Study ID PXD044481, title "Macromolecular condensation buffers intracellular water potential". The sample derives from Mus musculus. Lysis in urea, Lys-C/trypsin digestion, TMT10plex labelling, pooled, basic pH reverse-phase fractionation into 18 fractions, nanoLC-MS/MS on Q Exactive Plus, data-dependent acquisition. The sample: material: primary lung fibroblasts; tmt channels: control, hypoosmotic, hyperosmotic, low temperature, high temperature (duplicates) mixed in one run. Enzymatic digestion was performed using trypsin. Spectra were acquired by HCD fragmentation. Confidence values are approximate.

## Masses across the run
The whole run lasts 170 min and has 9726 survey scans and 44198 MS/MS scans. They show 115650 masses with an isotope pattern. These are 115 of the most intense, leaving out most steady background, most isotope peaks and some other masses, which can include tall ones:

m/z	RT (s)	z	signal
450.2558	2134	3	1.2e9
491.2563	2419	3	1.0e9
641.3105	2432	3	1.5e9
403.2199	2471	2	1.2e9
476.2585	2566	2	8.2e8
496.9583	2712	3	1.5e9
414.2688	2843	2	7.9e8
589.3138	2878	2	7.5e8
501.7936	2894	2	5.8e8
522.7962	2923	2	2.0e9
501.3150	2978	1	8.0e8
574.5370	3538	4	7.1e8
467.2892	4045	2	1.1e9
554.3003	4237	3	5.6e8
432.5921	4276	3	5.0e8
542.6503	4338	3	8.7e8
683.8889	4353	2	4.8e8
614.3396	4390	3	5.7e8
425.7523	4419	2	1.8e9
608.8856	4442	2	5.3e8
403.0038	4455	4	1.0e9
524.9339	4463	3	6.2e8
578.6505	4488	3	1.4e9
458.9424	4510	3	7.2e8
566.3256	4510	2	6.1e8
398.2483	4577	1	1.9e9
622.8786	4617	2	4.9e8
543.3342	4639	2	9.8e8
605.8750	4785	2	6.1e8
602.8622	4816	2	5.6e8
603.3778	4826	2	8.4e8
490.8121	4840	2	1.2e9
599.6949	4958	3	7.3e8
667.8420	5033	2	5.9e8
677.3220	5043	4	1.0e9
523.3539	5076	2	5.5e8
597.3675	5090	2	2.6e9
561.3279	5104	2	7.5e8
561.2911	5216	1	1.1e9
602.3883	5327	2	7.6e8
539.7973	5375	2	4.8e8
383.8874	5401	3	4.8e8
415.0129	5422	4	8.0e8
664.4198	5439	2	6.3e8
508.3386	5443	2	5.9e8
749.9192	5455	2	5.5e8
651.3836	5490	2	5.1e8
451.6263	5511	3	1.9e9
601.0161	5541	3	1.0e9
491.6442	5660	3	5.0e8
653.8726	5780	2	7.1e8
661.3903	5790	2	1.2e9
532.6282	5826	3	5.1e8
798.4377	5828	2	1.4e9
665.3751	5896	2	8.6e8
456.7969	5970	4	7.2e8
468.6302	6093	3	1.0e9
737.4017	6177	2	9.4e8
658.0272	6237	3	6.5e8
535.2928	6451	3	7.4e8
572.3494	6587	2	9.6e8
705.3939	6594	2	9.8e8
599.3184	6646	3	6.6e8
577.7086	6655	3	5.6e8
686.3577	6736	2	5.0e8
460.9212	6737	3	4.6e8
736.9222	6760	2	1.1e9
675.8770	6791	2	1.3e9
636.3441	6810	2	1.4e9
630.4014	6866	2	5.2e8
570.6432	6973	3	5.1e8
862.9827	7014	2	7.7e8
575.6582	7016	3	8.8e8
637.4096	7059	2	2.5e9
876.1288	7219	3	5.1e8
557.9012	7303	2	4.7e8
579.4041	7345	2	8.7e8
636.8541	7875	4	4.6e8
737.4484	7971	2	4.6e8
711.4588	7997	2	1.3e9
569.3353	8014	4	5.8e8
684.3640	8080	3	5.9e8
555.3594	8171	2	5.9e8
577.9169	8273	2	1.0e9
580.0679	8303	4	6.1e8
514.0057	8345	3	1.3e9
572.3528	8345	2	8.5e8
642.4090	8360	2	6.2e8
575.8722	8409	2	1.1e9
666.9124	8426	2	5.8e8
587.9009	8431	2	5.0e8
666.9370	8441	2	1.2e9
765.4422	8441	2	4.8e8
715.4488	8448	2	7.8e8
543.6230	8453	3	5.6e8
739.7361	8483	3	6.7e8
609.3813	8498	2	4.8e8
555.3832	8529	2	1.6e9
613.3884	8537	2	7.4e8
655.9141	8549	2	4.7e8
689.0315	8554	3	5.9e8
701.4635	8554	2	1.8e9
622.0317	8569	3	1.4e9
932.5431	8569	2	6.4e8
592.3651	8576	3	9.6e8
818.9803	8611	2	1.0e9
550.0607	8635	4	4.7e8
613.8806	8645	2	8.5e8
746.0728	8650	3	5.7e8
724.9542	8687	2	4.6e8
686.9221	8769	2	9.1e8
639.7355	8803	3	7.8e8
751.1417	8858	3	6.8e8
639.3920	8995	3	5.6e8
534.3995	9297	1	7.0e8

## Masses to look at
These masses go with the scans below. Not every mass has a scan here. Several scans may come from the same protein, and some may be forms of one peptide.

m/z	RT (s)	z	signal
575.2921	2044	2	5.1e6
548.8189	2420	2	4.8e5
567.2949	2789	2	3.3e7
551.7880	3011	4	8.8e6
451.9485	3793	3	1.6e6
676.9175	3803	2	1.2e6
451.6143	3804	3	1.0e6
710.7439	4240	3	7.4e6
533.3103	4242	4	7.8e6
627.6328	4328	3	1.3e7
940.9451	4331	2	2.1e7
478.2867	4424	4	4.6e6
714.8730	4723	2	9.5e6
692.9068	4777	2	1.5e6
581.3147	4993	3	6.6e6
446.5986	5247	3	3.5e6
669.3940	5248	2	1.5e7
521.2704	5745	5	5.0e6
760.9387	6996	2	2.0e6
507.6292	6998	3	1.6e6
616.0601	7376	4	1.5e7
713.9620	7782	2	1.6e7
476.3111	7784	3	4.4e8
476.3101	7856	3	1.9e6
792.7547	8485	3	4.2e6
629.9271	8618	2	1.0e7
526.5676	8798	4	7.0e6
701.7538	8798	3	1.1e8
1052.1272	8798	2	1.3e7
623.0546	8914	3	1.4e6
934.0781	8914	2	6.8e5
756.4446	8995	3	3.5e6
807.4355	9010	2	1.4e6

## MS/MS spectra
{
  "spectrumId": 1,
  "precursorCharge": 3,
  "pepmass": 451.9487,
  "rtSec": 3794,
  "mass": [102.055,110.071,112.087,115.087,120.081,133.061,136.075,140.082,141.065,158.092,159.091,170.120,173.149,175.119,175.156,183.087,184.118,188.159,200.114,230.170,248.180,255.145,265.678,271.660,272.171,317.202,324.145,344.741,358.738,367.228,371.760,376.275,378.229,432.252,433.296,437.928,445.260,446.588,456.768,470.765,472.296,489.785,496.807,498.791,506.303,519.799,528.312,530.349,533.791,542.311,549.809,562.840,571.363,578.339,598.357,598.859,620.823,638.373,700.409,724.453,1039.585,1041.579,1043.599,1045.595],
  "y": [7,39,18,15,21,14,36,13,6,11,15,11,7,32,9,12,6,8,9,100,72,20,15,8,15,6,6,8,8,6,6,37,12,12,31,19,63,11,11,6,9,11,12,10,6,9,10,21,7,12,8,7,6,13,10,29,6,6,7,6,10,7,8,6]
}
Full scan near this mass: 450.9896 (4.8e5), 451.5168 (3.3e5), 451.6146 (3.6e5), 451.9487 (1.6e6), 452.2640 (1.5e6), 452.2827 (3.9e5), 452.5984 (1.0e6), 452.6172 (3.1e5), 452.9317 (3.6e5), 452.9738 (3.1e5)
Peak identities:
- 376.28: y1 +K(tmt)
- 433.30: y2 +G
- 530.35: y3 +P
- 265.68: y3²⁺
- 317.20: b1 +(tmt)-S
- 445.26: b2 +Q
- 542.31: b3 +P
- 230.17: intact tag
Candidate: (tmt)-SQPPLAPGK(tmt) at M+1
Estimated probability: 0.99
From: AT-rich interactive domain-containing protein 1B (Arid1b, E9Q4N7)

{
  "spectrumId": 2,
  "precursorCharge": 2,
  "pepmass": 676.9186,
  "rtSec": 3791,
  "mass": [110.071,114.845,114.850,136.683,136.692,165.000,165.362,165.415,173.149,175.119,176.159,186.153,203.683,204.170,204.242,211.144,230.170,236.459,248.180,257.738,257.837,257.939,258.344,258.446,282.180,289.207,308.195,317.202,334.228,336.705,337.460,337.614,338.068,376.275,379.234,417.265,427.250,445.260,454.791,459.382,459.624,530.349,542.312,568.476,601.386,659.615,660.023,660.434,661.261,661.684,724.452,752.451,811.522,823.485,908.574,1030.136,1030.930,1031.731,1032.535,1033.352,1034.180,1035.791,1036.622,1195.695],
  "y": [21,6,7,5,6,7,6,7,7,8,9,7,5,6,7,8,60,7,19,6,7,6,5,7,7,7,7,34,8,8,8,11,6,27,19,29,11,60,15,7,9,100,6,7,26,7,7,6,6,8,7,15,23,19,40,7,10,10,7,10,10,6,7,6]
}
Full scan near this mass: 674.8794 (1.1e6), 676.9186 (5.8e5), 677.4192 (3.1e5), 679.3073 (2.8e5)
Peak identities:
- 376.28: y1 +K(tmt)
- 530.35: y3 +PG
- 601.39: y4 +A
- 811.52: y6 +PL
- 908.57: y7 +P
- 454.79: y7²⁺
- 317.20: b1 +(tmt)-S
- 445.26: b2 +Q
- 542.31: b3 +P
- 752.45: b5 +PL
- 823.49: b6 +A
- 427.25: b2-H2O
- 289.21: a1
- 417.27: a2
- 724.45: a5
- 211.14: internal PL
- 282.18: internal PLA
- 308.20: internal PPL
- 379.23: internal PPLA
- 230.17: intact tag
Candidate: (tmt)-SQPPLAPGK(tmt)
Estimated probability: 0.99
From: AT-rich interactive domain-containing protein 1B (Arid1b, E9Q4N7)

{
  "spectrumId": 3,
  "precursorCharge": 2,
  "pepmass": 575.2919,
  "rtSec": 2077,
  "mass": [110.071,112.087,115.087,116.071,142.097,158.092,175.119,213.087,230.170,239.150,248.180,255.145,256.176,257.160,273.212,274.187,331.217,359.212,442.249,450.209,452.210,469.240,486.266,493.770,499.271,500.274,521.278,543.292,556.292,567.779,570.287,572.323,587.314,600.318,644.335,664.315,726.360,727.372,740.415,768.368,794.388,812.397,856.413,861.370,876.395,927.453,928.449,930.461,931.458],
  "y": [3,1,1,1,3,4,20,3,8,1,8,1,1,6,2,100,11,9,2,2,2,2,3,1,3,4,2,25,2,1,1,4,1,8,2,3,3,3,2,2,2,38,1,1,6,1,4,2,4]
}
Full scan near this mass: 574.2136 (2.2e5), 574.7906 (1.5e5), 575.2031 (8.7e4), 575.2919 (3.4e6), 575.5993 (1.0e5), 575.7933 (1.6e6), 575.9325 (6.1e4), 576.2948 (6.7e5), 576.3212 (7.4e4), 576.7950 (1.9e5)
Peak identities:
- 175.12: y1 +R
- 274.19: y2 +V
- 486.27: y4 +PD
- 587.31: y5 +T
- 644.34: y6 +G
- 359.21: b1 +(tmt)-E
- 664.32: b4 +M(ox)GT
- 876.40: b6 +PD
- 158.09: y1-NH3
- 256.18: y2-H2O
- 257.16: y2-NH3
- 469.24: y4-NH3
- 570.29: y5-NH3
- 727.37: y7-CH4SO
- 442.25: b2-CH4SO
- 499.27: b3-CH4SO
- 600.32: b4-CH4SO
- 812.40: b6-CH4SO
- 331.22: a1
- 543.29: p-CH4SO²⁺
- 213.09: internal PD
- 112.09: imm(R-NH3)
- 230.17: intact tag
Candidate: (tmt)-EM(ox)GTPDVR
Estimated probability: 0.99
From: Large ribosomal subunit protein eL31 (Rpl31, P62900)

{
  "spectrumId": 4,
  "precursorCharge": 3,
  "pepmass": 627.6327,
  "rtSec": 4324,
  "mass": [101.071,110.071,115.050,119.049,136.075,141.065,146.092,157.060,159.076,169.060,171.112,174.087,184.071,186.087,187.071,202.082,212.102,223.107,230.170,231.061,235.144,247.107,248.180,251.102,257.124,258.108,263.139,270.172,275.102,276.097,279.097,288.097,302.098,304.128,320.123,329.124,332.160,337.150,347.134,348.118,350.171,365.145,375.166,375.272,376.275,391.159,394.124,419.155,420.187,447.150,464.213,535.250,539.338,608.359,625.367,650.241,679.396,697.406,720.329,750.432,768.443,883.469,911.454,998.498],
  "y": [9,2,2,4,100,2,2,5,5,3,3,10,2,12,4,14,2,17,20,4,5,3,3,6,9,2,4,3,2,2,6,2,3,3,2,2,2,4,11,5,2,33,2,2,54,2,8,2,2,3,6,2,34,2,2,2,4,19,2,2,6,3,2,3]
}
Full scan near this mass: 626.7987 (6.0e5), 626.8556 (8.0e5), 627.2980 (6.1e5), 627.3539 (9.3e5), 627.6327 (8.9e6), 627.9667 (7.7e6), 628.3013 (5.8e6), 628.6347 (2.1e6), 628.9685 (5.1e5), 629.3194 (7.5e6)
Peak identities:
- 376.28: y1 +K(tmt)
- 539.34: y2 +Y
- 270.17: y2²⁺
- 697.41: y4 +AS
- 768.44: y5 +A
- 883.47: y6 +D
- 998.50: y7 +D
- 202.08: b2 +NS
- 365.15: b3 +Y
- 464.21: b4 +V
- 535.25: b5 +A
- 720.33: b7 +GQ
- 608.36: y3-H2O
- 679.40: y4-H2O
- 750.43: y5-H2O
- 184.07: b2-H2O
- 347.13: b3-H2O
- 348.12: b3-NH3
- 174.09: a2
- 337.15: a3
- 141.07: internal AS-H2O
- 159.08: internal AS
- 171.11: internal VA
- 186.09: internal GQ
- 187.07: internal DA
- 223.11: internal SY-CO
- 231.06: internal DD
- 235.14: internal YV-CO
- 251.10: internal SY
- 257.12: internal AGQ
- 258.11: internal DAA
- 263.14: internal YV
- 279.10: internal YD
- 302.10: internal DDA
- 332.16: internal SYV-H2O
- 350.17: internal SYV
- 394.12: internal YDD
- 420.19: internal AGQY
- 101.07: imm(Q)
- 136.08: imm(Y)
- 230.17: intact tag
Candidate: NSYVAGQYDDAASYK(tmt)
Estimated probability: 0.99
From: Glucose-6-phosphate 1-dehydrogenase X (G6pdx, Q00612)

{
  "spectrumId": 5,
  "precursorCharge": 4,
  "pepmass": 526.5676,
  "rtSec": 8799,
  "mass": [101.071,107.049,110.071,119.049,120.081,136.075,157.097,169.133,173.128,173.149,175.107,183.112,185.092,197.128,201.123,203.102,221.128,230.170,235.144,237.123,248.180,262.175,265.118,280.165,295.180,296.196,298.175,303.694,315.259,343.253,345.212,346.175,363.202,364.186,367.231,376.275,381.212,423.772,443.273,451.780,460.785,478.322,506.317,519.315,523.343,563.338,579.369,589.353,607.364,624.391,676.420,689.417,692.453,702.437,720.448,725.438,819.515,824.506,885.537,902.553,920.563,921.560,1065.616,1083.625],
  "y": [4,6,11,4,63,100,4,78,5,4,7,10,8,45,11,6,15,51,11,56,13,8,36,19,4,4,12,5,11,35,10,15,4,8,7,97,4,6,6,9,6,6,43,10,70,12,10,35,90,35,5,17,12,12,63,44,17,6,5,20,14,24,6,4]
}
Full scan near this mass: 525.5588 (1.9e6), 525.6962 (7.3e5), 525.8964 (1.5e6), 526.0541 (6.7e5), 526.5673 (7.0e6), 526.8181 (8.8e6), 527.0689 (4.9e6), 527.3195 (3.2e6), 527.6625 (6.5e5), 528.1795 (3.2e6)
Peak identities:
- 376.28: y1 +K(tmt)
- 523.34: y2 +F
- 262.18: y2²⁺
- 624.39: y3 +T
- 725.44: y4 +T
- 824.51: y5 +V
- 921.56: y6 +P
- 343.25: b1 +(tmt)-L
- 506.32: b2 +Y
- 607.36: b3 +T
- 720.45: b4 +L
- 819.52: b5 +V
- 920.56: b6 +T
- 1083.63: b7 +Y
- 303.69: y3-H2O²⁺
- 589.35: b3-H2O
- 702.44: b4-H2O
- 902.55: b6-H2O
- 1065.62: b7-H2O
- 315.26: a1
- 478.32: a2
- 579.37: a3
- 692.45: a4
- 169.13: internal VP-CO
- 173.13: internal VT-CO
- 175.11: internal TT-CO
- 183.11: internal VT-H2O
- 185.09: internal TT-H2O
- 197.13: internal VP
- 201.12: internal VT
- 203.10: internal TT
- 237.12: internal YT-CO
- 265.12: internal YT
- 280.17: internal PVT-H2O
- 296.20: internal VPV
- 298.18: internal PVT
- 346.18: internal VTY-H2O
- 364.19: internal VTY
- 120.08: imm(F)
- 136.08: imm(Y)
- 230.17: intact tag
Candidate: (tmt)-LYTLVTYVPVTTFK(tmt)
Estimated probability: 0.99
From: Large ribosomal subunit protein eL31 (Rpl31, P62900)

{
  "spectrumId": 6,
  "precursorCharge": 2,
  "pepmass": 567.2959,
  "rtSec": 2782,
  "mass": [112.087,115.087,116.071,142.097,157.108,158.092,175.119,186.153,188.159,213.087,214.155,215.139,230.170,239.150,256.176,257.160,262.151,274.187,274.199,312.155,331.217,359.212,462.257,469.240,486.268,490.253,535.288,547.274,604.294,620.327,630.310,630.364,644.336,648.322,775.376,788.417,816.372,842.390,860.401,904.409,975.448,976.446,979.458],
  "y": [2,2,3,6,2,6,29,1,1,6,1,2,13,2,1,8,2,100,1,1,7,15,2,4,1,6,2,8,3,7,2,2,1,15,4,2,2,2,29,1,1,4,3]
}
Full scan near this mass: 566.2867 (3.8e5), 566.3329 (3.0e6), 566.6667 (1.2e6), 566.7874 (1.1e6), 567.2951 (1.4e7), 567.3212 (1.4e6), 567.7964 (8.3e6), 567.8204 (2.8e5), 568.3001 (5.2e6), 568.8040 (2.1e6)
Compared with scan 3, this peptide measures about 15.99 Da lighter. Shared peaks include scan 3's b1, y1, y2, y4 and y6. Moved by the same mass: that scan's b4 to 648.32, b6 to 860.40.
Peak identities:
- 175.12: y1 +R
- 274.19: y2 +V
- 486.27: y4 +PD
- 644.34: y6 +GT
- 775.38: y7 +M
- 359.21: b1 +(tmt)-E
- 490.25: b2 +M
- 547.27: b3 +G
- 648.32: b4 +T
- 860.40: b6 +PD
- 157.11: y1-H2O
- 158.09: y1-NH3
- 256.18: y2-H2O
- 257.16: y2-NH3
- 469.24: y4-NH3
- 630.31: b4-H2O
- 842.39: b6-H2O
- 331.22: a1
- 462.26: a2
- 620.33: a4
- 213.09: internal PD
- 312.16: internal PDV
- 112.09: imm(R-NH3)
- 230.17: intact tag
Candidate: (tmt)-EMGTPDVR
Estimated probability: 0.99
From: Large ribosomal subunit protein eL31 (Rpl31, P62900)

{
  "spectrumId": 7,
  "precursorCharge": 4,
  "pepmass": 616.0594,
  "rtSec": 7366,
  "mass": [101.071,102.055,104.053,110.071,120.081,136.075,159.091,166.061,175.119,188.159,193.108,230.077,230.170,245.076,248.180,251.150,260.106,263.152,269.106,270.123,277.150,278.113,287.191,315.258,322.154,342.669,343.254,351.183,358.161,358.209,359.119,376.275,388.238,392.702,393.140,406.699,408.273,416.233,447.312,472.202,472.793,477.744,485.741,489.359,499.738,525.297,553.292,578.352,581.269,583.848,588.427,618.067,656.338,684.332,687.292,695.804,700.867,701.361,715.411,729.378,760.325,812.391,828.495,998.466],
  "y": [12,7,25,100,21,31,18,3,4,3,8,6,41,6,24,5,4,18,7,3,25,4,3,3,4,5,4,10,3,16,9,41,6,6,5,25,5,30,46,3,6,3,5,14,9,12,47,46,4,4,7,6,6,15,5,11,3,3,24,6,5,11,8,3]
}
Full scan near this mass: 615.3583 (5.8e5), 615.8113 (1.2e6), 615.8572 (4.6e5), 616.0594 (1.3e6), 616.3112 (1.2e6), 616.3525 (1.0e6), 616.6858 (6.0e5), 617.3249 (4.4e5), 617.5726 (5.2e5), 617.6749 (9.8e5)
Peak identities:
- 376.28: y1 +K(tmt)
- 447.31: y2 +A
- 578.35: y3 +M
- 715.41: y4 +H
- 358.21: y4²⁺
- 828.50: y5 +L
- 287.19: b1 +(tmt)-G
- 416.23: b2 +E
- 553.29: b3 +H
- 277.15: b3²⁺
- 684.33: b4 +M
- 342.67: b4²⁺
- 812.39: b5 +Q
- 406.70: b5²⁺
- 998.47: b6 +W
- 499.74: b6²⁺
- 581.27: b7²⁺ +Y
- 695.80: b9²⁺ +ND
- 760.33: b10²⁺ +E
- 687.29: b9-NH3²⁺
- 388.24: a2
- 525.30: a3
- 656.34: a4
- 230.08: internal ND
- 245.08: internal DE
- 251.15: internal LH
- 260.11: internal MQ
- 269.11: internal HM
- 278.11: internal YN
- 358.16: internal DEL
- 359.12: internal NDE
- 393.14: internal YND
- 472.20: internal NDEL
- 101.07: imm(Q)
- 102.06: imm(E)
- 104.05: imm(M)
- 110.07: imm(H)
- 136.08: imm(Y)
- 159.09: imm(W)
- 230.17: intact tag
Candidate: (tmt)-GEHMQWYNDELLHMAK(tmt) at M+1
Estimated probability: 0.99
From: ER degradation-enhancing alpha-mannosidase-like protein 3 (Edem3, Q2HXL6)

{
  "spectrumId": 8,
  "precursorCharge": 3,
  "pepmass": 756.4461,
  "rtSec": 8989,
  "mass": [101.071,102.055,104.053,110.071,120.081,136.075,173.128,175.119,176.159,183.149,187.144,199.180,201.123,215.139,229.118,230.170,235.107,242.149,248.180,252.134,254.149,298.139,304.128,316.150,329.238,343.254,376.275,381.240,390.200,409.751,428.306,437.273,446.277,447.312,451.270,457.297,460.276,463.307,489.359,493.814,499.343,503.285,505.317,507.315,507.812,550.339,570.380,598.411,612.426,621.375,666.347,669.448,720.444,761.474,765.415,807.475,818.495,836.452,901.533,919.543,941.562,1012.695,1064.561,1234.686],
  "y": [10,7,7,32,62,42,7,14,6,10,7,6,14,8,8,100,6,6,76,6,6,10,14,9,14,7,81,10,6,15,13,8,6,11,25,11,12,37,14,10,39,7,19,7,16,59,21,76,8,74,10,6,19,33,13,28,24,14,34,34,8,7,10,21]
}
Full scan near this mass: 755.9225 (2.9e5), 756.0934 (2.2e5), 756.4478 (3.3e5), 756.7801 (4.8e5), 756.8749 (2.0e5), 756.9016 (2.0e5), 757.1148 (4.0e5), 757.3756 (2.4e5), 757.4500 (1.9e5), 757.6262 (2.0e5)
Peak identities:
- 376.28: y1 +K(tmt)
- 463.31: y2 +S
- 550.34: y3 +S
- 621.38: y4 +A
- 720.44: y5 +V
- 807.48: y6 +S
- 329.24: b1 +(tmt)-V
- 428.31: b2 +V
- 499.34: b3 +A
- 598.41: b4 +V
- 761.47: b5 +Y
- 818.50: b6 +G
- 919.54: b7 +T
- 1234.69: b10 +LSD
- 446.28: y2-NH3
- 901.53: b7-H2O
- 173.13: internal LS-CO
- 187.14: internal TL-CO
- 201.12: internal LS
- 215.14: internal TL
- 229.12: internal DL
- 298.14: internal LSD-H2O
- 316.15: internal LSD
- 136.08: imm(Y)
- 230.17: intact tag
Candidate: (tmt)-VVAVYGTLSDLLSVASSK(tmt)
Estimated probability: 0.99
From: BTB/POZ domain-containing protein KCTD9 (Kctd9, Q80UN1)

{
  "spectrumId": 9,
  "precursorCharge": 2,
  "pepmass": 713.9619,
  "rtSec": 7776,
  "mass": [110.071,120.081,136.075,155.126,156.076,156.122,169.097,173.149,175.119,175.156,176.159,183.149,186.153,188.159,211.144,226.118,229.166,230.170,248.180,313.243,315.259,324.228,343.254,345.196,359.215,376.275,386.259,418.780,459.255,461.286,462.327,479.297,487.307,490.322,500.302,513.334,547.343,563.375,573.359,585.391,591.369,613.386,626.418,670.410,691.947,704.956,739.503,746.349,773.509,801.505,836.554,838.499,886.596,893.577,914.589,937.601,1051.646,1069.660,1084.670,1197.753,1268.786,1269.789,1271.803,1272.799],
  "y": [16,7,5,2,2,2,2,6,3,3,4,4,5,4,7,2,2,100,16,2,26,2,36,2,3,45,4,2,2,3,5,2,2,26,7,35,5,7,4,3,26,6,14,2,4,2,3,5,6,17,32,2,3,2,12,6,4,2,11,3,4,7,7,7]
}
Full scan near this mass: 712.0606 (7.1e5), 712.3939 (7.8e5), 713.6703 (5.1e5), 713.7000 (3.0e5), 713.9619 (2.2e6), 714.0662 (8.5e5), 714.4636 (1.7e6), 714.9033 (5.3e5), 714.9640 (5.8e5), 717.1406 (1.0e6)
Peak identities:
- 376.28: y1 +K(tmt)
- 513.33: y2 +H
- 626.42: y3 +L
- 739.50: y4 +L
- 836.55: y5 +P
- 418.78: y5²⁺
- 937.60: y6 +T
- 1084.67: y7 +F
- 343.25: b1 +(tmt)-I
- 490.32: b2 +F
- 591.37: b3 +T
- 801.51: b5 +PL
- 914.59: b6 +L
- 1051.65: b7 +H
- 573.36: b3-H2O
- 670.41: b4-H2O
- 315.26: a1
- 462.33: a2
- 563.38: a3
- 773.51: a5
- 886.60: a6
- 704.96: p-H2O²⁺
- 183.15: internal PL-CO
- 211.14: internal PL
- 324.23: internal PLL
- 461.29: internal PLLH
- 110.07: imm(H)
- 120.08: imm(F)
- 230.17: intact tag
Candidate: (tmt)-IFTPLLHK(tmt)
Estimated probability: 0.99
From: Glucose-6-phosphate 1-dehydrogenase X (G6pdx, Q00612) (or a close relative)

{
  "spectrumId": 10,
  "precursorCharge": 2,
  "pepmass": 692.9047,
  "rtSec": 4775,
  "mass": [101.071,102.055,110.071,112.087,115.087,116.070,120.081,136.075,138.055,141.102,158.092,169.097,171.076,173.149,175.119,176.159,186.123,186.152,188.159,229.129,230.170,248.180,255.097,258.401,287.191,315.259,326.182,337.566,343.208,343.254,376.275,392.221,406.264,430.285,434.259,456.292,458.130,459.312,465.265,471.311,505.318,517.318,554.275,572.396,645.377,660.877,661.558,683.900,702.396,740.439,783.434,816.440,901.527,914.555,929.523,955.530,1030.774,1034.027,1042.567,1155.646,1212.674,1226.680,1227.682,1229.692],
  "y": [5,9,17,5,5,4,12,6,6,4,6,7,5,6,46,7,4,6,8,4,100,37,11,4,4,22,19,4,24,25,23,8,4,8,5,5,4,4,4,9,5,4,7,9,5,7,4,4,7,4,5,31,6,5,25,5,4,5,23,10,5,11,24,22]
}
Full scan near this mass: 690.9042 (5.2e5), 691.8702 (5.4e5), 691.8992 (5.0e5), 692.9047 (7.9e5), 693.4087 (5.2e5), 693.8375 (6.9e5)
Peak identities:
- 175.12: y1 +R
- 343.21: y3 +PA
- 456.29: y4 +I
- 740.44: y7 +GNL
- 955.53: y9 +SQ
- 1042.57: y10 +S
- 343.25: b1 +(tmt)-I
- 430.29: b2 +S
- 517.32: b3 +S
- 645.38: b4 +Q
- 702.40: b5 +G
- 816.44: b6 +N
- 929.52: b7 +L
- 158.09: y1-NH3
- 229.13: y2-NH3
- 326.18: y3-NH3
- 315.26: a1
- 901.53: a7
- 683.90: p-H2O²⁺
- 101.07: imm(Q)
- 112.09: imm(R-NH3)
- 230.17: intact tag
Candidate: (tmt)-ISSQGNLIPAR
Estimated probability: 0.99
From: Disintegrin and metalloproteinase domain-containing protein 9 (Adam9, Q61072)

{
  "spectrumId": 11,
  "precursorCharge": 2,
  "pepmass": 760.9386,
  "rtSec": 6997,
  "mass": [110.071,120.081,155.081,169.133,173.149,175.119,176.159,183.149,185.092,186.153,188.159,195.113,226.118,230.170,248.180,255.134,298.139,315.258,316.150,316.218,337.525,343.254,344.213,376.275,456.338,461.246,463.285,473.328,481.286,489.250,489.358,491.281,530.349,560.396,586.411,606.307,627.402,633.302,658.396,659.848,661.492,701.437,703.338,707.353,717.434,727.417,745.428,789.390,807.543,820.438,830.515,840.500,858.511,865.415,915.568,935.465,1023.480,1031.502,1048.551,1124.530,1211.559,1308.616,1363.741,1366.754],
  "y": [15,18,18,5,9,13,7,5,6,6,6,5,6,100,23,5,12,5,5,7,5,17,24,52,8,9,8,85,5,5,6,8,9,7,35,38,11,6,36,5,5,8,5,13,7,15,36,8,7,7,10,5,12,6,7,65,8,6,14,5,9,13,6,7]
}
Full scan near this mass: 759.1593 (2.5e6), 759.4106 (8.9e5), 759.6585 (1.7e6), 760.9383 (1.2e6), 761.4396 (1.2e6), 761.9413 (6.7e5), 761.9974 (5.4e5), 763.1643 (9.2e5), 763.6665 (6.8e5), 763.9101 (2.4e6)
Peak identities:
- 376.28: y1 +K(tmt)
- 473.33: y2 +P
- 586.41: y3 +L
- 701.44: y4 +D
- 915.57: y6 +TL
- 344.21: b1 +(tmt)-N
- 491.28: b2 +F
- 606.31: b3 +D
- 707.35: b4 +T
- 820.44: b5 +L
- 935.47: b6 +D
- 1048.55: b7 +L
- 316.22: a1
- 463.29: a2
- 120.08: imm(F)
- 230.17: intact tag
Candidate: (tmt)-NFDTLDLPK(tmt)
Estimated probability: 0.99
From: Splicing regulator ARVCF (Arvcf, P98203)

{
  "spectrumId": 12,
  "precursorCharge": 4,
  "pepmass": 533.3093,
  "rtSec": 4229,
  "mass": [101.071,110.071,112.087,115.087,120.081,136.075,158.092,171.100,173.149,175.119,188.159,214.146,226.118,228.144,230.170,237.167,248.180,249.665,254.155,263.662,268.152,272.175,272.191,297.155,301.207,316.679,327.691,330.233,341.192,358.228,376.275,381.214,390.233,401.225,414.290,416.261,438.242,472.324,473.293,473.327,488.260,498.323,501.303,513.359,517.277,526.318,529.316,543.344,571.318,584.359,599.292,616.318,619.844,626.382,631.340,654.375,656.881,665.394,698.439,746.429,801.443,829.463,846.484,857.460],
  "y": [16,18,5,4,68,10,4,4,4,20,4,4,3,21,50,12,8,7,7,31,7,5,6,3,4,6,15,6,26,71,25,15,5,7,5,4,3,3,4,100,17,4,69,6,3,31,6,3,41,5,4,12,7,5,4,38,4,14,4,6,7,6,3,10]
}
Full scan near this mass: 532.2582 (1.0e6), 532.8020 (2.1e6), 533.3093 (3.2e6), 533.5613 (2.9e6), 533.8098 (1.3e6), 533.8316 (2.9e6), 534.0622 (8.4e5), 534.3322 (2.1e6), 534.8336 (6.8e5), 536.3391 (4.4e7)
Peak identities:
- 376.28: y1 +K(tmt)
- 473.33: y2 +P
- 237.17: y2²⁺
- 698.44: y4 +PQ
- 665.39: y10²⁺
- 358.23: b1 +(tmt)-Q
- 526.32: b3 +PA
- 654.38: b4 +Q
- 801.44: b5 +F
- 571.32: b8²⁺ +PSR
- 619.84: b9²⁺ +P
- 584.36: y3-NH3
- 656.88: y10-NH3²⁺
- 330.23: a1
- 498.32: a3
- 626.38: a4
- 226.12: internal PQ
- 297.16: internal PAQ
- 341.19: internal PSR
- 438.24: internal PSRP
- 488.26: internal FPSR
- 517.28: internal PPPPQ
- 101.07: imm(Q)
- 112.09: imm(R-NH3)
- 120.08: imm(F)
- 230.17: intact tag
Candidate: (tmt)-QPAQFPSRPPPPQPK(tmt)
Estimated probability: 0.99
From: Disintegrin and metalloproteinase domain-containing protein 9 (Adam9, Q61072)

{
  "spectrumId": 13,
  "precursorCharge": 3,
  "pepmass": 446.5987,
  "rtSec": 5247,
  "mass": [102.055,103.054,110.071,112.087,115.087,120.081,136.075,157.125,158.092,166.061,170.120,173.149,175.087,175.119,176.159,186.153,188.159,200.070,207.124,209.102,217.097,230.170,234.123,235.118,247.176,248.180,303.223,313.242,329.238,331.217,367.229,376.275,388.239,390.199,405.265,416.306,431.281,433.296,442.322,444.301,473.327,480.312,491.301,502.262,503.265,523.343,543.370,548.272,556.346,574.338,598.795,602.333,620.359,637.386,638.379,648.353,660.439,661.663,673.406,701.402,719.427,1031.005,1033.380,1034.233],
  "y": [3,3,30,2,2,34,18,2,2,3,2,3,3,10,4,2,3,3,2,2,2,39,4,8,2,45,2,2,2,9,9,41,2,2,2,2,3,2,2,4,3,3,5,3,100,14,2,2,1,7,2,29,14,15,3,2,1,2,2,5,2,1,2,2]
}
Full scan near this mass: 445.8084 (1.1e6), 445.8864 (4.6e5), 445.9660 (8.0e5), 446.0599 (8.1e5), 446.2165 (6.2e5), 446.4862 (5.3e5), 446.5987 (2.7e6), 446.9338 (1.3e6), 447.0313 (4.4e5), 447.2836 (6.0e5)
Peak identities:
- 376.28: y1 +K(tmt)
- 523.34: y2 +F
- 637.39: y3 +N
- 331.22: b1 +(tmt)-T
- 388.24: b2 +G
- 503.27: b3 +D
- 602.33: b4 +V
- 701.40: b5 +V
- 620.36: y3-NH3
- 719.43: y4-NH3
- 303.22: a1
- 574.34: a4
- 673.41: a5
- 120.08: imm(F)
- 230.17: intact tag
Candidate: (tmt)-TGDVVNFK(tmt)
Estimated probability: 0.99
From: Integrin alpha-1 (Itga1, Q3V3R4)

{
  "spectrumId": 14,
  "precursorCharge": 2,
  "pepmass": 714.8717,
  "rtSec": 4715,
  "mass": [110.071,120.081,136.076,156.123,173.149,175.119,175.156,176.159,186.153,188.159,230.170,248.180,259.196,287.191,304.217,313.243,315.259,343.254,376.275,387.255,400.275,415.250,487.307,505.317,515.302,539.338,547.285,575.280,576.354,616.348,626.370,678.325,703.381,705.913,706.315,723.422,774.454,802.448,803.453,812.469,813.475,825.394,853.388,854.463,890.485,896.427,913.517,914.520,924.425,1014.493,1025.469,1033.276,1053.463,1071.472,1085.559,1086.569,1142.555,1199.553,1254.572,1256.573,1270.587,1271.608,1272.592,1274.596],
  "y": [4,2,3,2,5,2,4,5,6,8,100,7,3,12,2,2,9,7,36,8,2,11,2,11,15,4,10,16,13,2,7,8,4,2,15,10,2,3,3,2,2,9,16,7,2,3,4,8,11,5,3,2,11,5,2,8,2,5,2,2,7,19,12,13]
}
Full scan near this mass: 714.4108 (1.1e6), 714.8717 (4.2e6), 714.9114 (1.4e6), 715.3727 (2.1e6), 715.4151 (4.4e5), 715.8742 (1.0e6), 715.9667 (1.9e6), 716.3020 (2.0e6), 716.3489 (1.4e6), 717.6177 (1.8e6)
Peak identities:
- 376.28: y1 +K(tmt)
- 505.32: y2 +E
- 576.35: y3 +A
- 723.42: y4 +F
- 854.46: y5 +M
- 1014.49: y6 +C(cam)
- 1142.56: y7 +Q
- 287.19: b1 +(tmt)-G
- 415.25: b2 +Q
- 575.28: b3 +C(cam)
- 706.32: b4 +M
- 853.39: b5 +F
- 924.43: b6 +A
- 1053.46: b7 +E
- 487.31: y2-H2O
- 259.20: a1
- 387.26: a2
- 547.29: a3
- 678.33: a4
- 825.39: a5
- 896.43: a6
- 1025.47: a7
- 120.08: imm(F)
- 230.17: intact tag
Candidate: (tmt)-GQC(cam)MFAEK(tmt)
Estimated probability: 0.99
From: ER degradation-enhancing alpha-mannosidase-like protein 3 (Edem3, Q2HXL6)
Looks chimeric with: (tmt)-IGDTSVSYK(tmt) (2+, m/z 714.41): b2 400.28, b3 515.30, y2 539.34, b4 616.35, y3 626.37, b5 703.38, b6 802.45, y5 812.47, y6 913.52, y8 1085.56

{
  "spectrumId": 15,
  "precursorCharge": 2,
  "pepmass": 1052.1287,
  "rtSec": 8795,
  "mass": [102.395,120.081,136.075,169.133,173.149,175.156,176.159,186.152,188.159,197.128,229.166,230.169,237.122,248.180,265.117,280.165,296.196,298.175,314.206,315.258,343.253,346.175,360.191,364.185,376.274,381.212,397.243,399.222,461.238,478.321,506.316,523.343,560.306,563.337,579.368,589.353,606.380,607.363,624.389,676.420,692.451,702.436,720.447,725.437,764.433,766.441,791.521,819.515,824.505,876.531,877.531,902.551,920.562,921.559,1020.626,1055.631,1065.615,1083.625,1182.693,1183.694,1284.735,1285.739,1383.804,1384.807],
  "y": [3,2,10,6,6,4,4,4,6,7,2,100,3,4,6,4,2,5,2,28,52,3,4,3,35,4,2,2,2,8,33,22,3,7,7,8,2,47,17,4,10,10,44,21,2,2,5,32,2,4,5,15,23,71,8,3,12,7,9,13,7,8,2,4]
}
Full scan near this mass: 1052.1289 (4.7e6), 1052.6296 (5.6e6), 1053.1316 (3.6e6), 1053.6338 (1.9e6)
Same neutral mass as scan 5, at another charge and at about the same time. Recurring here: that scan's b6, b7, y1, y2, y3, y4, y5 and y6.
Peak identities:
- 376.27: y1 +K(tmt)
- 523.34: y2 +F
- 624.39: y3 +T
- 725.44: y4 +T
- 824.51: y5 +V
- 921.56: y6 +P
- 1020.63: y7 +V
- 1183.69: y8 +Y
- 1284.74: y9 +T
- 1383.80: y10 +V
- 343.25: b1 +(tmt)-L
- 506.32: b2 +Y
- 607.36: b3 +T
- 720.45: b4 +L
- 819.52: b5 +V
- 920.56: b6 +T
- 1083.63: b7 +Y
- 1182.69: b8 +V
- 606.38: y3-H2O
- 589.35: b3-H2O
- 702.44: b4-H2O
- 902.55: b6-H2O
- 1065.62: b7-H2O
- 315.26: a1
- 478.32: a2
- 579.37: a3
- 692.45: a4
- 791.52: a5
- 1055.63: a7
- 169.13: internal VP-CO
- 197.13: internal VP
- 237.12: internal YT-CO
- 265.12: internal YT
- 280.17: internal PVT-H2O
- 296.20: internal VPV
- 298.18: internal PVT
- 314.21: internal TLV
- 346.18: internal VTY-H2O
- 360.19: internal YVP
- 364.19: internal VTY
- 397.24: internal VPVT
- 399.22: internal PVTT
- 461.24: internal TYVP
- 120.08: imm(F)
- 136.08: imm(Y)
- 230.17: intact tag
- 1285.74: y9+i
- 1384.81: y10+i
Candidate: (tmt)-LYTLVTYVPVTTFK(tmt)
Estimated probability: 0.99
From: Large ribosomal subunit protein eL31 (Rpl31, P62900)

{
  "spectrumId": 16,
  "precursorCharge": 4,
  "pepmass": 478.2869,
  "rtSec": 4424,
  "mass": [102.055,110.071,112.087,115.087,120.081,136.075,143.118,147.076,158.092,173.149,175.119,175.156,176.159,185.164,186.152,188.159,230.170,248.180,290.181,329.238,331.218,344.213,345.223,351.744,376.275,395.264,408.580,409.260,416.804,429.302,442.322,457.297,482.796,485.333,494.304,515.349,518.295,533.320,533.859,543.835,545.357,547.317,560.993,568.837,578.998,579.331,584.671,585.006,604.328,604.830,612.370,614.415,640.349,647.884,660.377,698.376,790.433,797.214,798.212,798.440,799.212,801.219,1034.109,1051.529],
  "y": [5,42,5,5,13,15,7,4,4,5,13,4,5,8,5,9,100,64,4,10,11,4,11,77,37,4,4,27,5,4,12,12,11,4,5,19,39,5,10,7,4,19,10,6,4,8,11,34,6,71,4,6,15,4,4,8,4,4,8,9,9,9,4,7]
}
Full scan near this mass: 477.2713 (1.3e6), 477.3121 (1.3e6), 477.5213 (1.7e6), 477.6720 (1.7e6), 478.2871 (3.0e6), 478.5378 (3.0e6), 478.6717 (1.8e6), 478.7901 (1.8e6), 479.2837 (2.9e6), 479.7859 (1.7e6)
Peak identities:
- 376.28: y1 +K(tmt)
- 351.74: y4²⁺ +AVR
- 331.22: b1 +(tmt)-T
- 409.26: b3²⁺ +K(tmt)E
- 482.80: b4²⁺ +F
- 547.32: b5²⁺ +E
- 604.83: b6²⁺ +D
- 640.35: b7²⁺ +A
- 515.35: y2-NH3
- 614.42: y3-NH3
- 102.06: imm(E)
- 112.09: imm(R-NH3)
- 120.08: imm(F)
- 230.17: intact tag
Candidate: (tmt)-TK(tmt)EFEDAVRK(tmt)
Estimated probability: 0.99
From: ER degradation-enhancing alpha-mannosidase-like protein 3 (Edem3, Q2HXL6)

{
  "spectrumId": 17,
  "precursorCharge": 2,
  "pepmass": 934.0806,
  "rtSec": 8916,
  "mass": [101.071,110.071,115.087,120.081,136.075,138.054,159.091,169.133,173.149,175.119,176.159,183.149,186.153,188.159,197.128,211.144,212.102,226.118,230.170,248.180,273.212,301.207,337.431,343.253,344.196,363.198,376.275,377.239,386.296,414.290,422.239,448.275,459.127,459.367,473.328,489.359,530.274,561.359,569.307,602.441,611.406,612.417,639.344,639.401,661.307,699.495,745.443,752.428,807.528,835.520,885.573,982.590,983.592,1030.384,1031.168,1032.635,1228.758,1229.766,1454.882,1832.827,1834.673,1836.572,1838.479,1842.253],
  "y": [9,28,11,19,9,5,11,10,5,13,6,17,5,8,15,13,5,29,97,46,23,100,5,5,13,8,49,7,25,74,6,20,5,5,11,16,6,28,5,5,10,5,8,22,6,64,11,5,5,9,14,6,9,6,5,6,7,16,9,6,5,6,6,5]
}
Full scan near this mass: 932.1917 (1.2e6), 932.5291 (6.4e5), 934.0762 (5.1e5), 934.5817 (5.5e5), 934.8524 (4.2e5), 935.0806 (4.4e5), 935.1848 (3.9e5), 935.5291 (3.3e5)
Peak identities:
- 376.28: y1 +K(tmt)
- 489.36: y2 +L
- 602.44: y3 +L
- 699.50: y4 +P
- 885.57: y5 +W
- 1032.64: y6 +F
- 1228.76: y8 +PV
- 301.21: b1 +(tmt)-A
- 414.29: b2 +L
- 639.40: b4 +PQ
- 835.52: b6 +PV
- 982.59: b7 +F
- 273.21: a1
- 386.30: a2
- 611.41: a4
- 807.53: a6
- 169.13: internal PV-CO
- 183.15: internal LP-CO
- 197.13: internal PV
- 211.14: internal LP
- 226.12: internal PQ
- 344.20: internal PVF
- 422.24: internal PQPV
- 530.27: internal PVFW
- 569.31: internal PQPVF
- 101.07: imm(Q)
- 120.08: imm(F)
- 159.09: imm(W)
- 230.17: intact tag
Candidate: (tmt)-ALPQPVFWPLLK(tmt)
Estimated probability: 0.99
From: Pleckstrin homology domain-containing family M member 1 (Plekhm1, Q7TSI1)

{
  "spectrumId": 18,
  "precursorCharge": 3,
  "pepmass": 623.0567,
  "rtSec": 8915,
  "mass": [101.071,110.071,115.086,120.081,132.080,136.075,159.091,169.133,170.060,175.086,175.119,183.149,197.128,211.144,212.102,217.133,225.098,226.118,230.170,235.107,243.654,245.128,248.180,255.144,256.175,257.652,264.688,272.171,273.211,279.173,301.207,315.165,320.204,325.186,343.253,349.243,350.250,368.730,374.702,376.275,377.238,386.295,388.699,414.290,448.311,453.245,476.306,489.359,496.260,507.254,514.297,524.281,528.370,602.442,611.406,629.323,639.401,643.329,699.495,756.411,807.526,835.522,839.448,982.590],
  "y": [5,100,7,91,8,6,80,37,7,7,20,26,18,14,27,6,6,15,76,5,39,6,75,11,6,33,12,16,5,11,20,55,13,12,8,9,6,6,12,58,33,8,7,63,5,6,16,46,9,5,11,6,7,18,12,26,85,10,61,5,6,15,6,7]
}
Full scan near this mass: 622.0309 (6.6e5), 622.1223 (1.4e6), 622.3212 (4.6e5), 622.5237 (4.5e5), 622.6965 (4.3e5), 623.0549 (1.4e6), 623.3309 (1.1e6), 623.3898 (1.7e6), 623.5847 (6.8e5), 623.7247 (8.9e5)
Same neutral mass as scan 17, at another charge and at about the same time. Recurring here: scan 17's b2, b4, b6, b7, y1, y2, y3 and y4.
Peak identities:
- 376.28: y1 +K(tmt)
- 489.36: y2 +L
- 602.44: y3 +L
- 699.50: y4 +P
- 350.25: y4²⁺
- 301.21: b1 +(tmt)-A
- 414.29: b2 +L
- 639.40: b4 +PQ
- 835.52: b6 +PV
- 982.59: b7 +F
- 273.21: a1
- 386.30: a2
- 611.41: a4
- 807.53: a6
- 325.19: internal QPV
- 101.07: imm(Q)
- 120.08: imm(F)
- 159.09: imm(W)
- 230.17: intact tag
Candidate: (tmt)-ALPQPVFWPLLK(tmt)
Estimated probability: 0.99
From: Pleckstrin homology domain-containing family M member 1 (Plekhm1, Q7TSI1)

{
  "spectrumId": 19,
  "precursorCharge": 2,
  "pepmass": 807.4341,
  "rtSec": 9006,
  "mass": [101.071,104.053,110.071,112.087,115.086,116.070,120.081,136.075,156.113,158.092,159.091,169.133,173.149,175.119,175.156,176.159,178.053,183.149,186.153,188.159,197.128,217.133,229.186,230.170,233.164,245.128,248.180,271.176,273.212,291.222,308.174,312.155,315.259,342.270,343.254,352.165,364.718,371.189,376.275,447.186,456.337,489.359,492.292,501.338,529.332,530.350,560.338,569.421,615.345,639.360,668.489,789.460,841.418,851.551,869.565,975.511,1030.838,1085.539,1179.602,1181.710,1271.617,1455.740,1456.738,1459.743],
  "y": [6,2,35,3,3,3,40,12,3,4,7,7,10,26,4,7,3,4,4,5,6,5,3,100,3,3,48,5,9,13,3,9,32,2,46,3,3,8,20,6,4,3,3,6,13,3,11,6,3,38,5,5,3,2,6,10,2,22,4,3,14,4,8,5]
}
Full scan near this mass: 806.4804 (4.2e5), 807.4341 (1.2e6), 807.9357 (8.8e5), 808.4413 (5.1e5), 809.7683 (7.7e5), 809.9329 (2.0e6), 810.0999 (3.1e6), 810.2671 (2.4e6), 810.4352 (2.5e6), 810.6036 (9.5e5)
Peak identities:
- 175.12: y1 +R
- 492.29: y4 +GFL
- 639.36: y5 +F
- 841.42: y7 +SD
- 1085.54: y9 +PF
- 1271.62: y10 +W
- 343.25: b1 +(tmt)-I
- 529.33: b2 +W
- 975.51: b6
- 1179.60: b8 +FG
- 158.09: y1-NH3
- 271.18: y2-NH3
- 315.26: a1
- 501.34: a2
- 352.17: internal FGF
- 447.19: internal PFSD
- 112.09: imm(R-NH3)
- 120.08: imm(F)
- 159.09: imm(W)
- 230.17: intact tag
Candidate: (tmt)-IWPFSDFGFLR
Estimated probability: 0.99
From: Mitochondrial inner membrane protease subunit 1 (Immp1l, Q9CQU8)

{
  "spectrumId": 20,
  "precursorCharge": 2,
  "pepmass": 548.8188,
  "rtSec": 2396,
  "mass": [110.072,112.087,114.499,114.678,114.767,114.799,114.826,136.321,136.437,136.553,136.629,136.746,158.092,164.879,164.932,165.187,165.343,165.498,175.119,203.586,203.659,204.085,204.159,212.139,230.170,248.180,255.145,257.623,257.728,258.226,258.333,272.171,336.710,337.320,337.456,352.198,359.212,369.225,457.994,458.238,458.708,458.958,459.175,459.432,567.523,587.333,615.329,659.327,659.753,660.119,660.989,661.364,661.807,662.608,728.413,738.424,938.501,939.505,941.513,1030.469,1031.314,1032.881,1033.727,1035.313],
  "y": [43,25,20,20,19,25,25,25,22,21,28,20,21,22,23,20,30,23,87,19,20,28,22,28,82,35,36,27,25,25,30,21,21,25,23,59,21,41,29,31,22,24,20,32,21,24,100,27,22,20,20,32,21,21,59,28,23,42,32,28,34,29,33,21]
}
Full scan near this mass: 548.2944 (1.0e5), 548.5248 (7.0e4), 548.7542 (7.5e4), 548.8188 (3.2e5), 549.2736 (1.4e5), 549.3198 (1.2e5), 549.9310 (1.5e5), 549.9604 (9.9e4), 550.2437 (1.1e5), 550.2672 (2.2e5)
Peak identities:
- 175.12: y1 +R
- 272.17: y2 +P
- 369.23: y3 +P
- 738.42: y6 +QQL
- 359.21: b1 +(tmt)-E
- 615.33: b3 +QQ
- 728.41: b4 +L
- 158.09: y1-NH3
- 255.15: y2-NH3
- 352.20: y3-NH3
- 587.33: a3
- 112.09: imm(R-NH3)
- 230.17: intact tag
Candidate: (tmt)-EQQLPPR
Estimated probability: 0.55
From: ER degradation-enhancing alpha-mannosidase-like protein 3 (Edem3, Q2HXL6), if the peptide is right

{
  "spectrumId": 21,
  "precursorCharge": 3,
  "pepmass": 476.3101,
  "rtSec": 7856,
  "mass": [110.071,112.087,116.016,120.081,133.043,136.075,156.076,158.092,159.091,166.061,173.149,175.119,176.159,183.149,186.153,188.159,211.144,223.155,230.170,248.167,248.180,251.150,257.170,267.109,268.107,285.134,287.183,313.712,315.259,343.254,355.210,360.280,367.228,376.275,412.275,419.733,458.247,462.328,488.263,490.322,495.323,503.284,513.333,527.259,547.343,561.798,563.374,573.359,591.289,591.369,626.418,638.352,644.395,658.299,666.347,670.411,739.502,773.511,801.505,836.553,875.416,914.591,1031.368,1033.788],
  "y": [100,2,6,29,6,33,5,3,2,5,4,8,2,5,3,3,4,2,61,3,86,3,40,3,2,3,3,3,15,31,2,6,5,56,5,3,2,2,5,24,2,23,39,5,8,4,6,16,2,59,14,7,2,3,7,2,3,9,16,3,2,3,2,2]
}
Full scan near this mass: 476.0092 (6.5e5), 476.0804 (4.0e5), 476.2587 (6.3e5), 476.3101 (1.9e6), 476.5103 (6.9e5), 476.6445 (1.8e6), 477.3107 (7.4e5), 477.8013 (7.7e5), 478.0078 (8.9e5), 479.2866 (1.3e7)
The same neutral mass as scan 9, in a different charge state. Shared peaks include scan 9's b3, b5, b6, y1, y2, y3, y4 and y5.
Peak identities:
- 376.28: y1 +K(tmt)
- 513.33: y2 +H
- 257.17: y2²⁺
- 626.42: y3 +L
- 313.71: y3²⁺
- 739.50: y4 +L
- 836.55: y5 +P
- 343.25: b1 +(tmt)-I
- 490.32: b2 +F
- 591.37: b3 +T
- 801.51: b5 +PL
- 914.59: b6 +L
- 495.32: y2-H2O
- 573.36: b3-H2O
- 670.41: b4-H2O
- 315.26: a1
- 462.33: a2
- 563.37: a3
- 773.51: a5
- 183.15: internal PL-CO
- 211.14: internal PL
- 223.16: internal LH-CO
- 251.15: internal LH
- 110.07: imm(H)
- 120.08: imm(F)
- 230.17: intact tag
Candidate: (tmt)-IFTPLLHK(tmt)
Estimated probability: 0.99
From: Glucose-6-phosphate 1-dehydrogenase X (G6pdx, Q00612) (or a close relative)

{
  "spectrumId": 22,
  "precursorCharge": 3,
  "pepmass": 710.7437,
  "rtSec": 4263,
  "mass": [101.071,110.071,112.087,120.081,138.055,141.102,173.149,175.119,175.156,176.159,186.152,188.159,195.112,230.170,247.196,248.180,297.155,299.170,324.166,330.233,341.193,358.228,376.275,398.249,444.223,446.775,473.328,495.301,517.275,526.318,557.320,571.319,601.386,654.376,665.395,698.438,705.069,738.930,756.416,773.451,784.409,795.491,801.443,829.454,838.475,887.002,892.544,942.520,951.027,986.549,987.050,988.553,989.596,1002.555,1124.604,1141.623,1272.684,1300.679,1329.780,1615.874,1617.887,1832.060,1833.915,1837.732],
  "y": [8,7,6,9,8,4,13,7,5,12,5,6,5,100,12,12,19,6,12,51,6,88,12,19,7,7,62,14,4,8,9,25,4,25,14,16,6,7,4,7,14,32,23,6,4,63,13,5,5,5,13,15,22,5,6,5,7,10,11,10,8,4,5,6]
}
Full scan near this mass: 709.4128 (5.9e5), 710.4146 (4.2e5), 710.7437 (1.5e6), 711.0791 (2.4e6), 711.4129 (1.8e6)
The same neutral mass as scan 12, at another charge. Recurring here: scan 12's b3, b4, b5, b8²⁺, y1, y2, y4 and y10²⁺.
Peak identities:
- 376.28: y1 +K(tmt)
- 473.33: y2 +P
- 601.39: y3 +Q
- 698.44: y4 +P
- 795.49: y5 +P
- 398.25: y5²⁺
- 892.54: y6 +P
- 446.78: y6²⁺
- 989.60: y7 +P
- 495.30: y7²⁺
- 1329.78: y10 +PSR
- 665.40: y10²⁺
- 738.93: y11²⁺ +F
- 838.48: y13²⁺ +AQ
- 887.00: y14²⁺ +P
- 358.23: b1 +(tmt)-Q
- 526.32: b3 +PA
- 654.38: b4 +Q
- 801.44: b5 +F
- 1141.62: b8 +PSR
- 571.32: b8²⁺
- 829.45: b13²⁺
- 1124.60: b8-NH3
- 756.42: b12-H2O²⁺
- 330.23: a1
- 773.45: a5
- 705.07: p-NH3³⁺
- 195.11: internal PP
- 297.16: internal PAQ
- 341.19: internal PSR
- 444.22: internal PAQF
- 517.28: internal PPPPQ
- 101.07: imm(Q)
- 112.09: imm(R-NH3)
- 120.08: imm(F)
- 230.17: intact tag
Candidate: (tmt)-QPAQFPSRPPPPQPK(tmt)
Estimated probability: 0.99
From: Disintegrin and metalloproteinase domain-containing protein 9 (Adam9, Q61072)

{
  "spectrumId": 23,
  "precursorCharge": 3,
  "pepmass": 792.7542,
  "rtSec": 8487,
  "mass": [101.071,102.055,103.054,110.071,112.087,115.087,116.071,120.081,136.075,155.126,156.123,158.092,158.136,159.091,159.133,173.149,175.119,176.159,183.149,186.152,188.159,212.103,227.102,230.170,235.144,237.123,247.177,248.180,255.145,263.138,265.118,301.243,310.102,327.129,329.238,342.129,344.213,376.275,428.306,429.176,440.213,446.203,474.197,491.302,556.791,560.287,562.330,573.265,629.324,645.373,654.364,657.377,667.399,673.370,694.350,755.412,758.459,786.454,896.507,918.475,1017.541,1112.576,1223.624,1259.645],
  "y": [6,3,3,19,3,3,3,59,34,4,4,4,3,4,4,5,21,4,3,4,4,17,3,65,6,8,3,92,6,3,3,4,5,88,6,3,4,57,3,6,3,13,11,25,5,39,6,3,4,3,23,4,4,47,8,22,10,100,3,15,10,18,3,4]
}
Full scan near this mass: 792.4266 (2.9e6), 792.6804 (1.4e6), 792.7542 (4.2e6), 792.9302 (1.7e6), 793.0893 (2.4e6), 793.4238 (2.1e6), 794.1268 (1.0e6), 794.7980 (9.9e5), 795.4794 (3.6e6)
Peak identities:
- 376.28: y1 +K(tmt)
- 491.30: y2 +D
- 654.36: y3 +Y
- 755.41: y4 +T
- 918.48: y5 +Y
- 1017.54: y6 +V
- 344.21: b1 +(tmt)-N
- 560.29: b3 +TD
- 673.37: b4 +L
- 786.45: b5 +L
- 1112.58: b8 +PND
- 1259.65: b9 +F
- 645.37: a4
- 758.46: a5
- 212.10: internal PN
- 235.14: internal VY-CO
- 237.12: internal YT-CO
- 263.14: internal VY
- 265.12: internal YT
- 327.13: internal PND
- 440.21: internal LPND
- 474.20: internal PNDF
- 573.27: internal PNDFV
- 120.08: imm(F)
- 136.08: imm(Y)
- 230.17: intact tag
Candidate: (tmt)-NTDLLPNDFVVYTYDK(tmt) at M+1
Estimated probability: 0.99
From: Disintegrin and metalloproteinase domain-containing protein 9 (Adam9, Q61072)

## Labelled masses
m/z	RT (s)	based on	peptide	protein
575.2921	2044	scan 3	(tmt)-EM(ox)GTPDVR	Rpl31
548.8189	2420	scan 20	(tmt)-EQQLPPR (uncertain)	Edem3, if the peptide is right
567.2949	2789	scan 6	(tmt)-EMGTPDVR	Rpl31
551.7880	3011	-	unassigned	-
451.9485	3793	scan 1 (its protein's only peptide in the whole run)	(tmt)-SQPPLAPGK(tmt) at M+1	Arid1b (rests on one peptide)
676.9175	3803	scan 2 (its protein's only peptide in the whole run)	(tmt)-SQPPLAPGK(tmt)	Arid1b (rests on one peptide)
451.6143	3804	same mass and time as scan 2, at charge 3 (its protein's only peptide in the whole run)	(tmt)-SQPPLAPGK(tmt)	Arid1b (rests on one peptide)
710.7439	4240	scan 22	(tmt)-QPAQFPSRPPPPQPK(tmt)	Adam9
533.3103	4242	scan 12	(tmt)-QPAQFPSRPPPPQPK(tmt)	Adam9
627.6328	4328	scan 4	NSYVAGQYDDAASYK(tmt)	G6pdx
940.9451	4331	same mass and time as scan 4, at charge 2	NSYVAGQYDDAASYK(tmt)	G6pdx
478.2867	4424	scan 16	(tmt)-TK(tmt)EFEDAVRK(tmt)	Edem3
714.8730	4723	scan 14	(tmt)-GQC(cam)MFAEK(tmt)	Edem3
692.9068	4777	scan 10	(tmt)-ISSQGNLIPAR	Adam9
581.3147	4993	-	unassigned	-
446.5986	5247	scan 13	(tmt)-TGDVVNFK(tmt)	Itga1
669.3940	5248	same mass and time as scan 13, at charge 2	(tmt)-TGDVVNFK(tmt)	Itga1
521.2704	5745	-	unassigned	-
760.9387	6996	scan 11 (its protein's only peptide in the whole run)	(tmt)-NFDTLDLPK(tmt)	Arvcf (rests on one peptide)
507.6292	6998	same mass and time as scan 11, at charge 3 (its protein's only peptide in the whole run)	(tmt)-NFDTLDLPK(tmt)	Arvcf (rests on one peptide)
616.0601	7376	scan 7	(tmt)-GEHMQWYNDELLHMAK(tmt) at M+1	Edem3
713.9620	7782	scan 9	(tmt)-IFTPLLHK(tmt)	G6pdx (or a close relative)
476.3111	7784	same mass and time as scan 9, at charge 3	(tmt)-IFTPLLHK(tmt)	G6pdx (or a close relative)
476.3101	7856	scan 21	(tmt)-IFTPLLHK(tmt)	G6pdx (or a close relative)
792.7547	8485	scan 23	(tmt)-NTDLLPNDFVVYTYDK(tmt) at M+1	Adam9
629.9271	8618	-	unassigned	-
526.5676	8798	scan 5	(tmt)-LYTLVTYVPVTTFK(tmt)	Rpl31
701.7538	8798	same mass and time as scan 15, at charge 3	(tmt)-LYTLVTYVPVTTFK(tmt)	Rpl31
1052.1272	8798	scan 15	(tmt)-LYTLVTYVPVTTFK(tmt)	Rpl31
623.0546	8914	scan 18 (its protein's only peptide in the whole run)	(tmt)-ALPQPVFWPLLK(tmt)	Plekhm1 (rests on one peptide)
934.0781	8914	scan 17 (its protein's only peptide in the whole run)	(tmt)-ALPQPVFWPLLK(tmt)	Plekhm1 (rests on one peptide)
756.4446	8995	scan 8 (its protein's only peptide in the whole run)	(tmt)-VVAVYGTLSDLLSVASSK(tmt)	Kctd9 (rests on one peptide)
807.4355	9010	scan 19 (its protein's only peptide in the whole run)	(tmt)-IWPFSDFGFLR	Immp1l (rests on one peptide)

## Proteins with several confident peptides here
- Scans 3, 5, 6 and 15: 2 peptides of Large ribosomal subunit protein eL31 (Rpl31, P62900). These scans cover residues 56-63 and 102-115 of its 125 residues.
- Scans 4, 9 and 21: 2 peptides of Glucose-6-phosphate 1-dehydrogenase X (G6pdx, Q00612). These scans cover residues 105-119 and 464-471 of its 515 residues. 1 of the peptides could also come from a close relative.
- Scans 7, 14 and 16: 3 peptides of ER degradation-enhancing alpha-mannosidase-like protein 3 (Edem3, Q2HXL6). These scans cover residues 121-130, 170-185 and 713-720 of its 931 residues. Scan 20 may belong here too.
- Scans 10, 12, 22 and 23: 3 peptides of Disintegrin and metalloproteinase domain-containing protein 9 (Adam9, Q61072). These scans cover residues 84-99 and 808-833 of its 845 residues.